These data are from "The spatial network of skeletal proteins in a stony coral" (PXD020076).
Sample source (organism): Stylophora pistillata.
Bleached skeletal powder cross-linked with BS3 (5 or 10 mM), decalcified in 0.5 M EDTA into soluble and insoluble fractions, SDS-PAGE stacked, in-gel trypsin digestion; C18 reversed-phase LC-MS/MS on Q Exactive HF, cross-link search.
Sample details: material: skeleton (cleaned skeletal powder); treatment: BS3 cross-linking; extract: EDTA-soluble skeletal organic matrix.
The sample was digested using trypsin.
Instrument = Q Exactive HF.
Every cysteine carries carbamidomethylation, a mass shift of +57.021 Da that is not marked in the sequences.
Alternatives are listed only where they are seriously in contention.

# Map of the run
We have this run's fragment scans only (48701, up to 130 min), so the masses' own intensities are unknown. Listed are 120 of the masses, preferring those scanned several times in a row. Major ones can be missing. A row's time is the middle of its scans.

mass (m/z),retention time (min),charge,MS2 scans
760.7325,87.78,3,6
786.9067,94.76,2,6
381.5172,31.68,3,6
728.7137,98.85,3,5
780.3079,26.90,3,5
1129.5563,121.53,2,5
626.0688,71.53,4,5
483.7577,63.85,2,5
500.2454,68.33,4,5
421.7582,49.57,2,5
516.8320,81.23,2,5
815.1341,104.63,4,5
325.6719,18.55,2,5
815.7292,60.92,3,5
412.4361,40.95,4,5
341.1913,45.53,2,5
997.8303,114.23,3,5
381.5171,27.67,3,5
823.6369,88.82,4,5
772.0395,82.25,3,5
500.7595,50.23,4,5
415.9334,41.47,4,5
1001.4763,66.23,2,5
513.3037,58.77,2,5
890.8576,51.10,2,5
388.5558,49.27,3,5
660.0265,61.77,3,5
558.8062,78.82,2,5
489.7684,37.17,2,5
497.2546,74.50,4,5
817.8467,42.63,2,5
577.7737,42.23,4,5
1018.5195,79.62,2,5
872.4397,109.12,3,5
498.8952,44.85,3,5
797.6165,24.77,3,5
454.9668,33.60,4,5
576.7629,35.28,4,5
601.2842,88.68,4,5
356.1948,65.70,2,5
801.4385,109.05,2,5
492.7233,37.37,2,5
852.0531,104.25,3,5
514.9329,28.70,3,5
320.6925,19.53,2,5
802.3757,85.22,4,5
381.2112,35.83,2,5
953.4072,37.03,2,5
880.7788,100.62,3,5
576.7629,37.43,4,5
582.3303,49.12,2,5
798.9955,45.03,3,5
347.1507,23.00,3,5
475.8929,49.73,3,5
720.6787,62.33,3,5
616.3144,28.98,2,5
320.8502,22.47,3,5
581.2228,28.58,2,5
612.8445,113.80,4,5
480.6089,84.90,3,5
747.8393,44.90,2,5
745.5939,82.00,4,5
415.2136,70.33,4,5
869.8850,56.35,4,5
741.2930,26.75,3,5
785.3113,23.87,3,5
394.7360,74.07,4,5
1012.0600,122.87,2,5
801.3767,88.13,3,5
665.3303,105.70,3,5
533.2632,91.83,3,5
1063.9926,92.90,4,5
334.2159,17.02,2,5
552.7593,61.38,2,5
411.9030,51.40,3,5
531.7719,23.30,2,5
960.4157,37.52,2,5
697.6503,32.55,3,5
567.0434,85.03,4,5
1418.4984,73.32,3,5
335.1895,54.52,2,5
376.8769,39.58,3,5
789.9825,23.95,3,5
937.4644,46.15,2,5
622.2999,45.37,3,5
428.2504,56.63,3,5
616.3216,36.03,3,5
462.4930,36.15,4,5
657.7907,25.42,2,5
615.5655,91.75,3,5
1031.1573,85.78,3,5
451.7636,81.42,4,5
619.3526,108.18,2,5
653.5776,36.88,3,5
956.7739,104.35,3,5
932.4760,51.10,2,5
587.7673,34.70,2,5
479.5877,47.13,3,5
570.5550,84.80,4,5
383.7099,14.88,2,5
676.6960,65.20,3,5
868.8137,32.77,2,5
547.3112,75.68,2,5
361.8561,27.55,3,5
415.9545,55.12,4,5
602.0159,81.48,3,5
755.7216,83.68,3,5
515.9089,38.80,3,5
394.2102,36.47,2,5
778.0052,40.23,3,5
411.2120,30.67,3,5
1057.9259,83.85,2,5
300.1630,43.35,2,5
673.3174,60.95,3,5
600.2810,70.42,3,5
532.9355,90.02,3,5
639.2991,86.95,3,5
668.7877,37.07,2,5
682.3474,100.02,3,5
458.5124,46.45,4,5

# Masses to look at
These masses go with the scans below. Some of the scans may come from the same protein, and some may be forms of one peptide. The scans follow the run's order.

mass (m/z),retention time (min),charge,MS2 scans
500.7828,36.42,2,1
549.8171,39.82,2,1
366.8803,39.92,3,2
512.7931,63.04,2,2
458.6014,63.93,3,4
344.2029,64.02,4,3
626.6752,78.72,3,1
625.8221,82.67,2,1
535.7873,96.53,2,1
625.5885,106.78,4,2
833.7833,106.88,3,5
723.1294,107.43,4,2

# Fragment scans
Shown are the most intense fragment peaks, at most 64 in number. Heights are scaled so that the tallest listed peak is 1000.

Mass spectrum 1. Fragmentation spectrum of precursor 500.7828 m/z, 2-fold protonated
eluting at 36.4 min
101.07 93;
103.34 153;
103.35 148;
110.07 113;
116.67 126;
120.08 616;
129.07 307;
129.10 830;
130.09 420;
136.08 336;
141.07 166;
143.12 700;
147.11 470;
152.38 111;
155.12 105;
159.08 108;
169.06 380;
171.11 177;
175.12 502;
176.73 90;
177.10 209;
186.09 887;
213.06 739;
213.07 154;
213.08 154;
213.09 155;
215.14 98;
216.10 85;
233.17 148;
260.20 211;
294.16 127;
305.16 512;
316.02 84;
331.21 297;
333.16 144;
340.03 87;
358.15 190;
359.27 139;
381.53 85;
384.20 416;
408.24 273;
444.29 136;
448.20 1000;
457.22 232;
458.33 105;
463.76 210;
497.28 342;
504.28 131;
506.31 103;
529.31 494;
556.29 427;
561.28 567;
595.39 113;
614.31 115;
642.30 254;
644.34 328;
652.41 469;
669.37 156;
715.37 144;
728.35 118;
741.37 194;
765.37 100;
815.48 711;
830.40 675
Proposed peptide: none found

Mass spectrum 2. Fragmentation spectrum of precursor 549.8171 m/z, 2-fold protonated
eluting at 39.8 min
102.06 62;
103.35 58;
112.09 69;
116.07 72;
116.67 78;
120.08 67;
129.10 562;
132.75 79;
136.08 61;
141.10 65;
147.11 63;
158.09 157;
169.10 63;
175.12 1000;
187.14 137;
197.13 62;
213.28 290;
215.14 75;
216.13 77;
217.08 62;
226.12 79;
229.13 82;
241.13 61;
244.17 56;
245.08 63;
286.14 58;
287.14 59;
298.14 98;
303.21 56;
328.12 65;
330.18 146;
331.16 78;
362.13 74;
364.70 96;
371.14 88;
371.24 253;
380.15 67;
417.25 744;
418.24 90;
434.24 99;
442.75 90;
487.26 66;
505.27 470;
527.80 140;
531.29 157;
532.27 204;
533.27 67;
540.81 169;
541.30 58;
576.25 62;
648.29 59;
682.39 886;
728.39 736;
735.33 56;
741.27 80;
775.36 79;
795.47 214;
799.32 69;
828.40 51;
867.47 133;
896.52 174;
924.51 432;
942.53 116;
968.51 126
Proposed peptide: LTRPVDLER
Estimated confidence: 98%
Source protein: Uncharacterized protein (AWC38_SpisGene18493, A0A2B4RHV6)
Fragment ions:
175.12 y1
417.25 y3
532.27 y4
728.39 y6
364.70 y6(2+)
442.75 y7(2+)
215.14 b2
371.24 b3
682.39 b6
795.47 b7
924.51 b8
158.09 y1-NH3
287.14 y2-NH3
867.47 y7-NH3
434.24 y7-NH3(2+)
968.51 y8-NH3
197.13 b2-H2O
187.14 a2
896.52 a8
540.81 precursor-H2O(2+)
541.30 precursor-NH3(2+)
102.06 Imm-E
112.09 Imm-R-NH3

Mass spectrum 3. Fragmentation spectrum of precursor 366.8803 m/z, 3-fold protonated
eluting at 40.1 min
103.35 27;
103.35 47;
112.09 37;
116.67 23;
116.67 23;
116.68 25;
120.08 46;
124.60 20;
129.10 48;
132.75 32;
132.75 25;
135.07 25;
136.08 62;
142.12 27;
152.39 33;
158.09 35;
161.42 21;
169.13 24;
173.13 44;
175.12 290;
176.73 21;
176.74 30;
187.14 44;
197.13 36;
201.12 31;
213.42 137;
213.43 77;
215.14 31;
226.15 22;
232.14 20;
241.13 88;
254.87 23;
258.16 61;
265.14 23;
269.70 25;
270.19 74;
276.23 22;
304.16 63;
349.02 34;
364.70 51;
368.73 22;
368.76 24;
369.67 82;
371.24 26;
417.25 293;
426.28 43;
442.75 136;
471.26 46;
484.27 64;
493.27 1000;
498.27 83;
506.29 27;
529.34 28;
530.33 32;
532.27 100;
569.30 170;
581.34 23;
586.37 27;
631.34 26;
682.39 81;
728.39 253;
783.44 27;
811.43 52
Same neutral mass as scan 2, in a different charge state and at about the same time. The peaks in common include scan 2's b3, b6, y1, y3, y4, y6, y6(2+) and y7(2+).
Proposed peptide: LTRPVDLER
Estimated confidence: 99%
Source protein: Uncharacterized protein (AWC38_SpisGene18493, A0A2B4RHV6)
Fragment ions:
175.12 y1
304.16 y2
417.25 y3
532.27 y4
631.34 y5
728.39 y6
364.70 y6(2+)
442.75 y7(2+)
493.27 y8(2+)
215.14 b2
371.24 b3
682.39 b6
158.09 y1-NH3
484.27 y8-H2O(2+)
197.13 b2-H2O
187.14 a2
258.16 int TR
112.09 Imm-R-NH3

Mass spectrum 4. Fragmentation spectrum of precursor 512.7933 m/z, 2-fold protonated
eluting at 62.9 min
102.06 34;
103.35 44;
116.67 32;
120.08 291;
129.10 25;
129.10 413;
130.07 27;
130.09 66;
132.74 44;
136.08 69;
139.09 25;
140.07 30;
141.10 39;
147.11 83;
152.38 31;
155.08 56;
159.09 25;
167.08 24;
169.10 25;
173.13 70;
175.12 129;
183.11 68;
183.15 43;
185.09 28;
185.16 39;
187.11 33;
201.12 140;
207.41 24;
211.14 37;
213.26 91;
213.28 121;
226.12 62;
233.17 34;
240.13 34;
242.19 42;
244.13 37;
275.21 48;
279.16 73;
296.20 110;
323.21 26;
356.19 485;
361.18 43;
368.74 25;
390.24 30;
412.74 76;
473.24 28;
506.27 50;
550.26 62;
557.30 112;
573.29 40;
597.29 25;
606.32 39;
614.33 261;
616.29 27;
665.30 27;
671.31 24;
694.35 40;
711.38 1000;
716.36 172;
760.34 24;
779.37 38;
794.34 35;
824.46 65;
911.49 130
Proposed peptide: ISLPGPVGER
Estimated confidence: 99%
Source protein: Collagen alpha-1(VI) chain (COL6A1, A0A2B4SIF3)
Fragment ions:
175.12 y1
361.18 y3
557.30 y5
279.16 y5(2+)
614.33 y6
711.38 y7
356.19 y7(2+)
824.46 y8
412.74 y8(2+)
911.49 y9
201.12 b2
597.29 y6-NH3
694.35 y7-NH3
183.11 b2-H2O
296.20 b3-H2O
173.13 a2
155.08 int PG
183.15 int LP-CO
211.14 int LP
102.06 Imm-E

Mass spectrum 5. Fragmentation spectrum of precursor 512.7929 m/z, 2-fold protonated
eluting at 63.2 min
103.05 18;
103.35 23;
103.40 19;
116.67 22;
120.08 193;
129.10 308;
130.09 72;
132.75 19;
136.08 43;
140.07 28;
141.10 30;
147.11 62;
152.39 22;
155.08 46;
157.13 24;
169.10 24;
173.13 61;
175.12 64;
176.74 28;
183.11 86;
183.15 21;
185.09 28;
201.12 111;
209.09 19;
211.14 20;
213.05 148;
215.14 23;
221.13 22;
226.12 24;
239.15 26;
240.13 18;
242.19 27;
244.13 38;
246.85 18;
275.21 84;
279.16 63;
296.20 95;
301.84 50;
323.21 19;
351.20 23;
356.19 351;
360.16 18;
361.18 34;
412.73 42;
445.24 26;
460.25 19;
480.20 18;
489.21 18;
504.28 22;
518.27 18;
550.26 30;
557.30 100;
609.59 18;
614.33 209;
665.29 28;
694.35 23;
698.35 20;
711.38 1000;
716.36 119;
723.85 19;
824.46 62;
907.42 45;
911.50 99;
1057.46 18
Same precursor as scan 4 and at about the same time. Shared peaks include scan 4's y5, y5(2+), y6, y7, y7(2+), y8, y8(2+) and y9.
Proposed peptide: ISLPGPVGER
Estimated confidence: 99%
Source protein: Collagen alpha-1(VI) chain (COL6A1, A0A2B4SIF3)
Fragment ions:
175.12 y1
361.18 y3
460.25 y4
557.30 y5
279.16 y5(2+)
614.33 y6
711.38 y7
356.19 y7(2+)
824.46 y8
412.73 y8(2+)
911.50 y9
201.12 b2
694.35 y7-NH3
183.11 b2-H2O
296.20 b3-H2O
173.13 a2
504.28 precursor-NH3(2+)
155.08 int PG
183.15 int LP-CO
211.14 int LP
351.20 int PGPV

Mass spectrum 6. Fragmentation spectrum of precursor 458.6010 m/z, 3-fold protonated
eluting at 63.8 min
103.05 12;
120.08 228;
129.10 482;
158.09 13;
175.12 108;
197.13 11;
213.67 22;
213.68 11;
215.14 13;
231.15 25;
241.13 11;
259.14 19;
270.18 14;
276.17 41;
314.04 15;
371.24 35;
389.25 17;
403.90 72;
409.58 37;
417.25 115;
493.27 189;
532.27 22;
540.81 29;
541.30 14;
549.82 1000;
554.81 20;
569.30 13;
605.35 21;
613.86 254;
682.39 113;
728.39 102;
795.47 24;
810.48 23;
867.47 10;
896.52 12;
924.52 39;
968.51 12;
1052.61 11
Compared with scan 2, this peptide measures about 275.16 Da heavier. Recurring here: that scan's y1, y3, y4 and y6.
Proposed peptide: FKLTRPVDLER
Estimated confidence: 99%
Source protein: Uncharacterized protein (AWC38_SpisGene18493, A0A2B4RHV6)
Fragment ions:
175.12 y1
417.25 y3
532.27 y4
728.39 y6
493.27 y8(2+)
549.82 y9(2+)
613.86 y10(2+)
409.58 y10(3+)
276.17 b2
389.25 b3
158.09 y1-NH3
867.47 y7-NH3
968.51 y8-NH3
540.81 y9-H2O(2+)
541.30 y9-NH3(2+)
605.35 y10-NH3(2+)
259.14 b2-NH3
371.24 b3-H2O
197.13 int PV
215.14 int LT
120.08 Imm-F

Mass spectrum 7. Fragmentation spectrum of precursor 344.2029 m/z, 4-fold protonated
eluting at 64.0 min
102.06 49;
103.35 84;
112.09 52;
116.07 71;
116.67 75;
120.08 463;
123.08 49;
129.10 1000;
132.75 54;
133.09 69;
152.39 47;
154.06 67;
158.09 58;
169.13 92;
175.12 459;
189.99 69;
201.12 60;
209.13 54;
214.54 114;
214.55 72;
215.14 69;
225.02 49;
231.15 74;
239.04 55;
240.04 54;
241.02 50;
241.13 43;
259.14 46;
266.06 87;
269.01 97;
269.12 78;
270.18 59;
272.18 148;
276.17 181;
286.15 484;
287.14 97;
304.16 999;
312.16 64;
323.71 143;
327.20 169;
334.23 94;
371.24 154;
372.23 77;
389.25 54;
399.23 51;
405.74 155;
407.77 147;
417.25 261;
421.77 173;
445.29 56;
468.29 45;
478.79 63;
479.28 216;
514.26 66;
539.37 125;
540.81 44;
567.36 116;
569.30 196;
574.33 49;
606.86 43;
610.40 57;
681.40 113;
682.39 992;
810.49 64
Same neutral mass as scan 6, in a different charge state and at about the same time. The peaks in common include scan 6's b2, b3, y1 and y3.
Proposed peptide: FKLTRPVDLER
Estimated confidence: 99%
Source protein: Uncharacterized protein (AWC38_SpisGene18493, A0A2B4RHV6)
Fragment ions:
175.12 y1
304.16 y2
417.25 y3
209.13 y3(2+)
276.17 b2
389.25 b3
323.71 b5(2+)
372.23 b6(2+)
421.77 b7(2+)
479.28 b8(2+)
158.09 y1-NH3
286.15 y2-H2O
287.14 y2-NH3
399.23 y3-H2O
514.26 y4-H2O
540.81 y9-H2O(2+)
259.14 b2-NH3
371.24 b3-H2O
215.14 int LT
312.16 int PVD
468.29 int LTRP
102.06 Imm-E
112.09 Imm-R-NH3
120.08 Imm-F

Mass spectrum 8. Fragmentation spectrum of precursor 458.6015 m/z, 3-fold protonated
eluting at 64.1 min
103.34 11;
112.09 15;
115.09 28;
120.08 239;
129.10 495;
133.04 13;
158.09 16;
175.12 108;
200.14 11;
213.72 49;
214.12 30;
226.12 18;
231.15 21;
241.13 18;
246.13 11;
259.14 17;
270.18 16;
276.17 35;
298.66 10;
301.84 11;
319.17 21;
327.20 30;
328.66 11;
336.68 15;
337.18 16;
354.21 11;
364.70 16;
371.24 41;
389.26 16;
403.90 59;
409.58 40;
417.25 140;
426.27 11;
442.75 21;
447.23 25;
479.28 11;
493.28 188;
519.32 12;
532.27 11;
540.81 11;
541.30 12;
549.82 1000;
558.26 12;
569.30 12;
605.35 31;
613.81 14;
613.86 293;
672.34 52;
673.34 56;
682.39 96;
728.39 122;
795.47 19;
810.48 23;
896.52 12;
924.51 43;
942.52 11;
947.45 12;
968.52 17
The same neutral mass as scan 7, at another charge and at about the same time. The peaks in common include scan 7's b2, b3, b8(2+), y1 and y3.
Proposed peptide: FKLTRPVDLER
Estimated confidence: 99%
Source protein: Uncharacterized protein (AWC38_SpisGene18493, A0A2B4RHV6)
Fragment ions:
175.12 y1
417.25 y3
532.27 y4
728.39 y6
364.70 y6(2+)
442.75 y7(2+)
493.28 y8(2+)
549.82 y9(2+)
613.86 y10(2+)
409.58 y10(3+)
276.17 b2
389.26 b3
479.28 b8(2+)
158.09 y1-NH3
968.52 y8-NH3
540.81 y9-H2O(2+)
541.30 y9-NH3(2+)
605.35 y10-NH3(2+)
259.14 b2-NH3
371.24 b3-H2O
112.09 Imm-R-NH3
120.08 Imm-F

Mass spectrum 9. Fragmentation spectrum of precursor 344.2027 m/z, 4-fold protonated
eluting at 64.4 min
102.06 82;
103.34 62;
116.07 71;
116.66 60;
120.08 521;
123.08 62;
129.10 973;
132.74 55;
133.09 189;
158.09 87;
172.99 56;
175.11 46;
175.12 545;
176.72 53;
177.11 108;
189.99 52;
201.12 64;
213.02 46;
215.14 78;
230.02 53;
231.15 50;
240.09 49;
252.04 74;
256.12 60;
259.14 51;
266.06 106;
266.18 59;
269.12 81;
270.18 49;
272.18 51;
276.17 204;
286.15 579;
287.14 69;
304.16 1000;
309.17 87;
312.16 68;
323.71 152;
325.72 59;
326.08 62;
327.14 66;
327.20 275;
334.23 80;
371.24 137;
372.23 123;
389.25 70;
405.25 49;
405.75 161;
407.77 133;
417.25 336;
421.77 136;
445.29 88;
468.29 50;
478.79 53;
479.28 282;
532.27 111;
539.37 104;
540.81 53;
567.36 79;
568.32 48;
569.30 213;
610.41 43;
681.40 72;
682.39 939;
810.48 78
The same neutral mass as scan 6, at another charge. The peaks in common include scan 6's b2, b3, y1, y3 and y4.
Proposed peptide: FKLTRPVDLER
Estimated confidence: 99%
Source protein: Uncharacterized protein (AWC38_SpisGene18493, A0A2B4RHV6)
Fragment ions:
175.12 y1
304.16 y2
417.25 y3
532.27 y4
276.17 b2
389.25 b3
323.71 b5(2+)
372.23 b6(2+)
421.77 b7(2+)
479.28 b8(2+)
158.09 y1-NH3
286.15 y2-H2O
287.14 y2-NH3
540.81 y9-H2O(2+)
259.14 b2-NH3
371.24 b3-H2O
215.14 int LT
312.16 int PVD
468.29 int LTRP
102.06 Imm-E
120.08 Imm-F

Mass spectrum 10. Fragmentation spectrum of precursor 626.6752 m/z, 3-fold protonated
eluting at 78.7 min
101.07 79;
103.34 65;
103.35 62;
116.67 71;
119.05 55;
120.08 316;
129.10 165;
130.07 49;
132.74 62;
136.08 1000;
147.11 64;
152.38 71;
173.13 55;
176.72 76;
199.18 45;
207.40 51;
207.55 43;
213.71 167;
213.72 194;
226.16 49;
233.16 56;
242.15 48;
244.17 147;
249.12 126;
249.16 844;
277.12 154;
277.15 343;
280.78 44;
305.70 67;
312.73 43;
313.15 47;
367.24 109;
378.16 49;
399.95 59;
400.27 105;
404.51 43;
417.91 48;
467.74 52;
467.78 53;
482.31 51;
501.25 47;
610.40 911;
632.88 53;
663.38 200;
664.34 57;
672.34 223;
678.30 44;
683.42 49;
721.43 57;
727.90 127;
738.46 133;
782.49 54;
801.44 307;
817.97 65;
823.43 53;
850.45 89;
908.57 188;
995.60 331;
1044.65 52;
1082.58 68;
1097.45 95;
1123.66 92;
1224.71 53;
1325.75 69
Proposed peptide: YLFETTQSGLQPIRPK
Estimated confidence: 99%
Source protein: Brain-specific angiogenesis inhibitor 3 (BAI3, A0A2B4SXN2)
Fragment ions:
147.11 y1
244.17 y2
400.27 y3
610.40 y5
305.70 y5(2+)
738.46 y6
908.57 y8
995.60 y9
1123.66 y10
1224.71 y11
1325.75 y12
663.38 y12(2+)
727.90 y13(2+)
801.44 y14(2+)
277.15 b2
129.10 y1-H2O
226.16 y2-H2O
721.43 y6-NH3
249.16 a2
242.15 int LQ
249.12 int FE-CO
277.12 int FE
367.24 int PIR
378.16 int FET
101.07 Imm-Q
120.08 Imm-F
136.08 Imm-Y

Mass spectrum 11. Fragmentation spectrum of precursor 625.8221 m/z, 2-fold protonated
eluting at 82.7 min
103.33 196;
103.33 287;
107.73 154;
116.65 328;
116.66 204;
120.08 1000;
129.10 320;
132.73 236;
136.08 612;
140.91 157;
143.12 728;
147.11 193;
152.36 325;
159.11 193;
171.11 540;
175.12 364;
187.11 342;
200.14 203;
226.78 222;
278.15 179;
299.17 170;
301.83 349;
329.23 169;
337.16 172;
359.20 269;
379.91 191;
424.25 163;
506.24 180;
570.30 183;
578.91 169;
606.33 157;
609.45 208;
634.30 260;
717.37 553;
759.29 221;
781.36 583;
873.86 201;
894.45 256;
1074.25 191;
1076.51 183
Proposed peptide: GLANLFQM[Oxidation]SPR via the M+1 peak
Estimated confidence: 99%
Source protein: Vitellogenin-1 (VTG1, A0A2B4RW44)
Fragment ions:
175.12 y1
359.20 y3
506.24 y4
634.30 y5
781.36 y6
894.45 y7
171.11 b2
570.30 y5-CH4SO
717.37 y6-CH4SO
143.12 a2
299.17 int LAN
120.08 Imm-F

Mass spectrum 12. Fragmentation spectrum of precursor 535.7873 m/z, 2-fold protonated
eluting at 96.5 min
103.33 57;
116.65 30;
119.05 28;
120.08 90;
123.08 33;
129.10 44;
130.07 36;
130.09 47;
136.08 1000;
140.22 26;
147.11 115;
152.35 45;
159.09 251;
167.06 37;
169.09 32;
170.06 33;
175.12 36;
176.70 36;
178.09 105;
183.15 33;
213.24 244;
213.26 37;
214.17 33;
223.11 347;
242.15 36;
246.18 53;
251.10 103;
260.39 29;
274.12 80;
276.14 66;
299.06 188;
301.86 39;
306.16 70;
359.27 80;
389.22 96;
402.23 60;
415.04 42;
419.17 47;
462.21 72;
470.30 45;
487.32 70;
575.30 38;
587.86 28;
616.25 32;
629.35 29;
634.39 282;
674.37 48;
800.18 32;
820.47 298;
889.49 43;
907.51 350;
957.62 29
Proposed peptide: YSWFQLVK
Estimated confidence: 99%
Source protein: Brain-specific angiogenesis inhibitor 3 (BAI3, A0A2B4SXN2)
Fragment ions:
147.11 y1
246.18 y2
359.27 y3
487.32 y4
634.39 y5
820.47 y6
907.51 y7
251.10 b2
129.10 y1-H2O
130.09 y1-NH3
470.30 y4-NH3
402.23 y6-NH3(2+)
889.49 y7-H2O
419.17 b3-H2O
223.11 a2
242.15 int QL
274.12 int SW
276.14 int FQ
389.22 int FQL
462.21 int WFQ
575.30 int WFQL
120.08 Imm-F
136.08 Imm-Y
159.09 Imm-W

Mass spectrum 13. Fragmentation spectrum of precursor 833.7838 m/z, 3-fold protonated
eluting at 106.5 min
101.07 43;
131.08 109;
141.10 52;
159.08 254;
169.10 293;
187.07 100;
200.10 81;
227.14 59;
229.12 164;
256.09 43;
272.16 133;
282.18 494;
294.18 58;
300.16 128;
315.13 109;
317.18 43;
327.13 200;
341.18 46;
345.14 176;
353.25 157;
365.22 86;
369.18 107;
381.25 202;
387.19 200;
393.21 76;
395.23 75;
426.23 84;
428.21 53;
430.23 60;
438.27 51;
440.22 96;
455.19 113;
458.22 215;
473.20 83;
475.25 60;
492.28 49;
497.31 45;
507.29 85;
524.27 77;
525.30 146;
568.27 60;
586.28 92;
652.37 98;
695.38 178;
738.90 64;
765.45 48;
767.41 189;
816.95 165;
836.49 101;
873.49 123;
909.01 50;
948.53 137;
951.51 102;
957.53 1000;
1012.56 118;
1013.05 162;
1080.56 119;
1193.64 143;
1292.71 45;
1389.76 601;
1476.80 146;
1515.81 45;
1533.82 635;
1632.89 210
Proposed peptide: SAIDAQPALVGSPVLEDALKETFK
Estimated confidence: 75%
Runners-up: something unlisted (25%)
Fragment ions:
294.18 y2
395.23 y3
524.27 y4
652.37 y5
765.45 y6
836.49 y7
951.51 y8
1080.56 y9
1193.64 y10
1292.71 y11
1389.76 y12
695.38 y12(2+)
1476.80 y13
738.90 y13(2+)
1533.82 y14
767.41 y14(2+)
1632.89 y15
816.95 y15(2+)
873.49 y16(2+)
909.01 y17(2+)
957.53 y18(2+)
159.08 b2
272.16 b3
387.19 b4
458.22 b5
586.28 b6
1515.81 y14-H2O
1012.56 y19-H2O(2+)
1013.05 y19-NH3(2+)
369.18 b4-H2O
440.22 b5-H2O
568.27 b6-H2O
131.08 a2
430.23 a5
141.10 int PA-CO
169.10 int PA
187.07 int DA
200.10 int AQ
229.12 int ID
282.18 int PAL
300.16 int AID
315.13 int DAQ
341.18 int VGSP
381.25 int PALV
428.21 int IDAQ
438.27 int PALVG
525.30 int PALVGS
101.07 Imm-Q

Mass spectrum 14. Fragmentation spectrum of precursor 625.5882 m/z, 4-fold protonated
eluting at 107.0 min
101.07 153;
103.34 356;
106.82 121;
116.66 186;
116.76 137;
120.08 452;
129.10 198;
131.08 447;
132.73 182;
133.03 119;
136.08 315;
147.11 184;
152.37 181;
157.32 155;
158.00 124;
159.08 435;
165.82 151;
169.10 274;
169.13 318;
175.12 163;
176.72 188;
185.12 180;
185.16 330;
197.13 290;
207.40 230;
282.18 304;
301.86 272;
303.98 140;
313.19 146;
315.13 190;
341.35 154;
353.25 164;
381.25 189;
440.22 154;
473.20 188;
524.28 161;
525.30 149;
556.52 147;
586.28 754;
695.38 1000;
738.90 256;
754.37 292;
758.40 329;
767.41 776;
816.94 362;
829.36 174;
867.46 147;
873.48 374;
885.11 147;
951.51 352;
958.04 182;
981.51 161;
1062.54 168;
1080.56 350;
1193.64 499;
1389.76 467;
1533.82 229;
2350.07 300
Proposed peptide: SAIDAQPALVGSPVLEDALKETFK
Estimated confidence: 75%
Runners-up: something unlisted (25%)
Fragment ions:
147.11 y1
524.28 y4
951.51 y8
1080.56 y9
1193.64 y10
1389.76 y12
695.38 y12(2+)
738.90 y13(2+)
1533.82 y14
767.41 y14(2+)
816.94 y15(2+)
873.48 y16(2+)
159.08 b2
586.28 b6
754.37 b8
867.46 b9
129.10 y1-H2O
1062.54 y9-H2O
758.40 y14-H2O(2+)
440.22 b5-H2O
131.08 a2
169.10 int PA
169.13 int PV-CO
197.13 int PV
282.18 int PAL
315.13 int DAQ
381.25 int PALV
525.30 int PALVGS
101.07 Imm-Q
120.08 Imm-F

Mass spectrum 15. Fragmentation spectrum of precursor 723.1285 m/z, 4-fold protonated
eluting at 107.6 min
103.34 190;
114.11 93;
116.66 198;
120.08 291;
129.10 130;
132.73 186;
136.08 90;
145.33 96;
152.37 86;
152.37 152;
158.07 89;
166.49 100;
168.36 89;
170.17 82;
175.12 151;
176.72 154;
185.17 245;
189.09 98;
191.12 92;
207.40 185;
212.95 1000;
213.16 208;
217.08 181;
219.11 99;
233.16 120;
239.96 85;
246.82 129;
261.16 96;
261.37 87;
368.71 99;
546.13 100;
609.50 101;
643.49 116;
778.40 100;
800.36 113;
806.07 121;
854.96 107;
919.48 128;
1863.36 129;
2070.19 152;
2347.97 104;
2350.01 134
Proposed peptide: unknown

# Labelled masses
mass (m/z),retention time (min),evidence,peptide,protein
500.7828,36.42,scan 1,unknown,-
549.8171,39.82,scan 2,LTRPVDLER,Uncharacterized protein (A0A2B4RHV6)
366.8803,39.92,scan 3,LTRPVDLER,Uncharacterized protein (A0A2B4RHV6)
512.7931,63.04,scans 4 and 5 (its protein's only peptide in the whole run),ISLPGPVGER,COL6A1 (rests on one peptide)
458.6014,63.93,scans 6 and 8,FKLTRPVDLER,Uncharacterized protein (A0A2B4RHV6)
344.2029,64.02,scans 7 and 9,FKLTRPVDLER,Uncharacterized protein (A0A2B4RHV6)
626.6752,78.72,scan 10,YLFETTQSGLQPIRPK,BAI3
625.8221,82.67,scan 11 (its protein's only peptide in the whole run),GLANLFQM[Oxidation]SPR via the M+1 peak,VTG1 (rests on one peptide)
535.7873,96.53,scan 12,YSWFQLVK,BAI3
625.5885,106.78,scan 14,SAIDAQPALVGSPVLEDALKETFK (uncertain),-
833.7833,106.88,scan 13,SAIDAQPALVGSPVLEDALKETFK (uncertain),-
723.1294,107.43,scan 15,unknown,-

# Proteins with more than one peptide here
- Scans 2, 3, 6, 7, 8 and 9: 2 peptides of Uncharacterized protein (AWC38_SpisGene18493, A0A2B4RHV6). These scans cover residues 21-31 of its 185 residues.
- Scans 10 and 12: 2 peptides of Brain-specific angiogenesis inhibitor 3 (BAI3, A0A2B4SXN2). These scans cover residues 629-644 and 767-774 of its 1930 residues.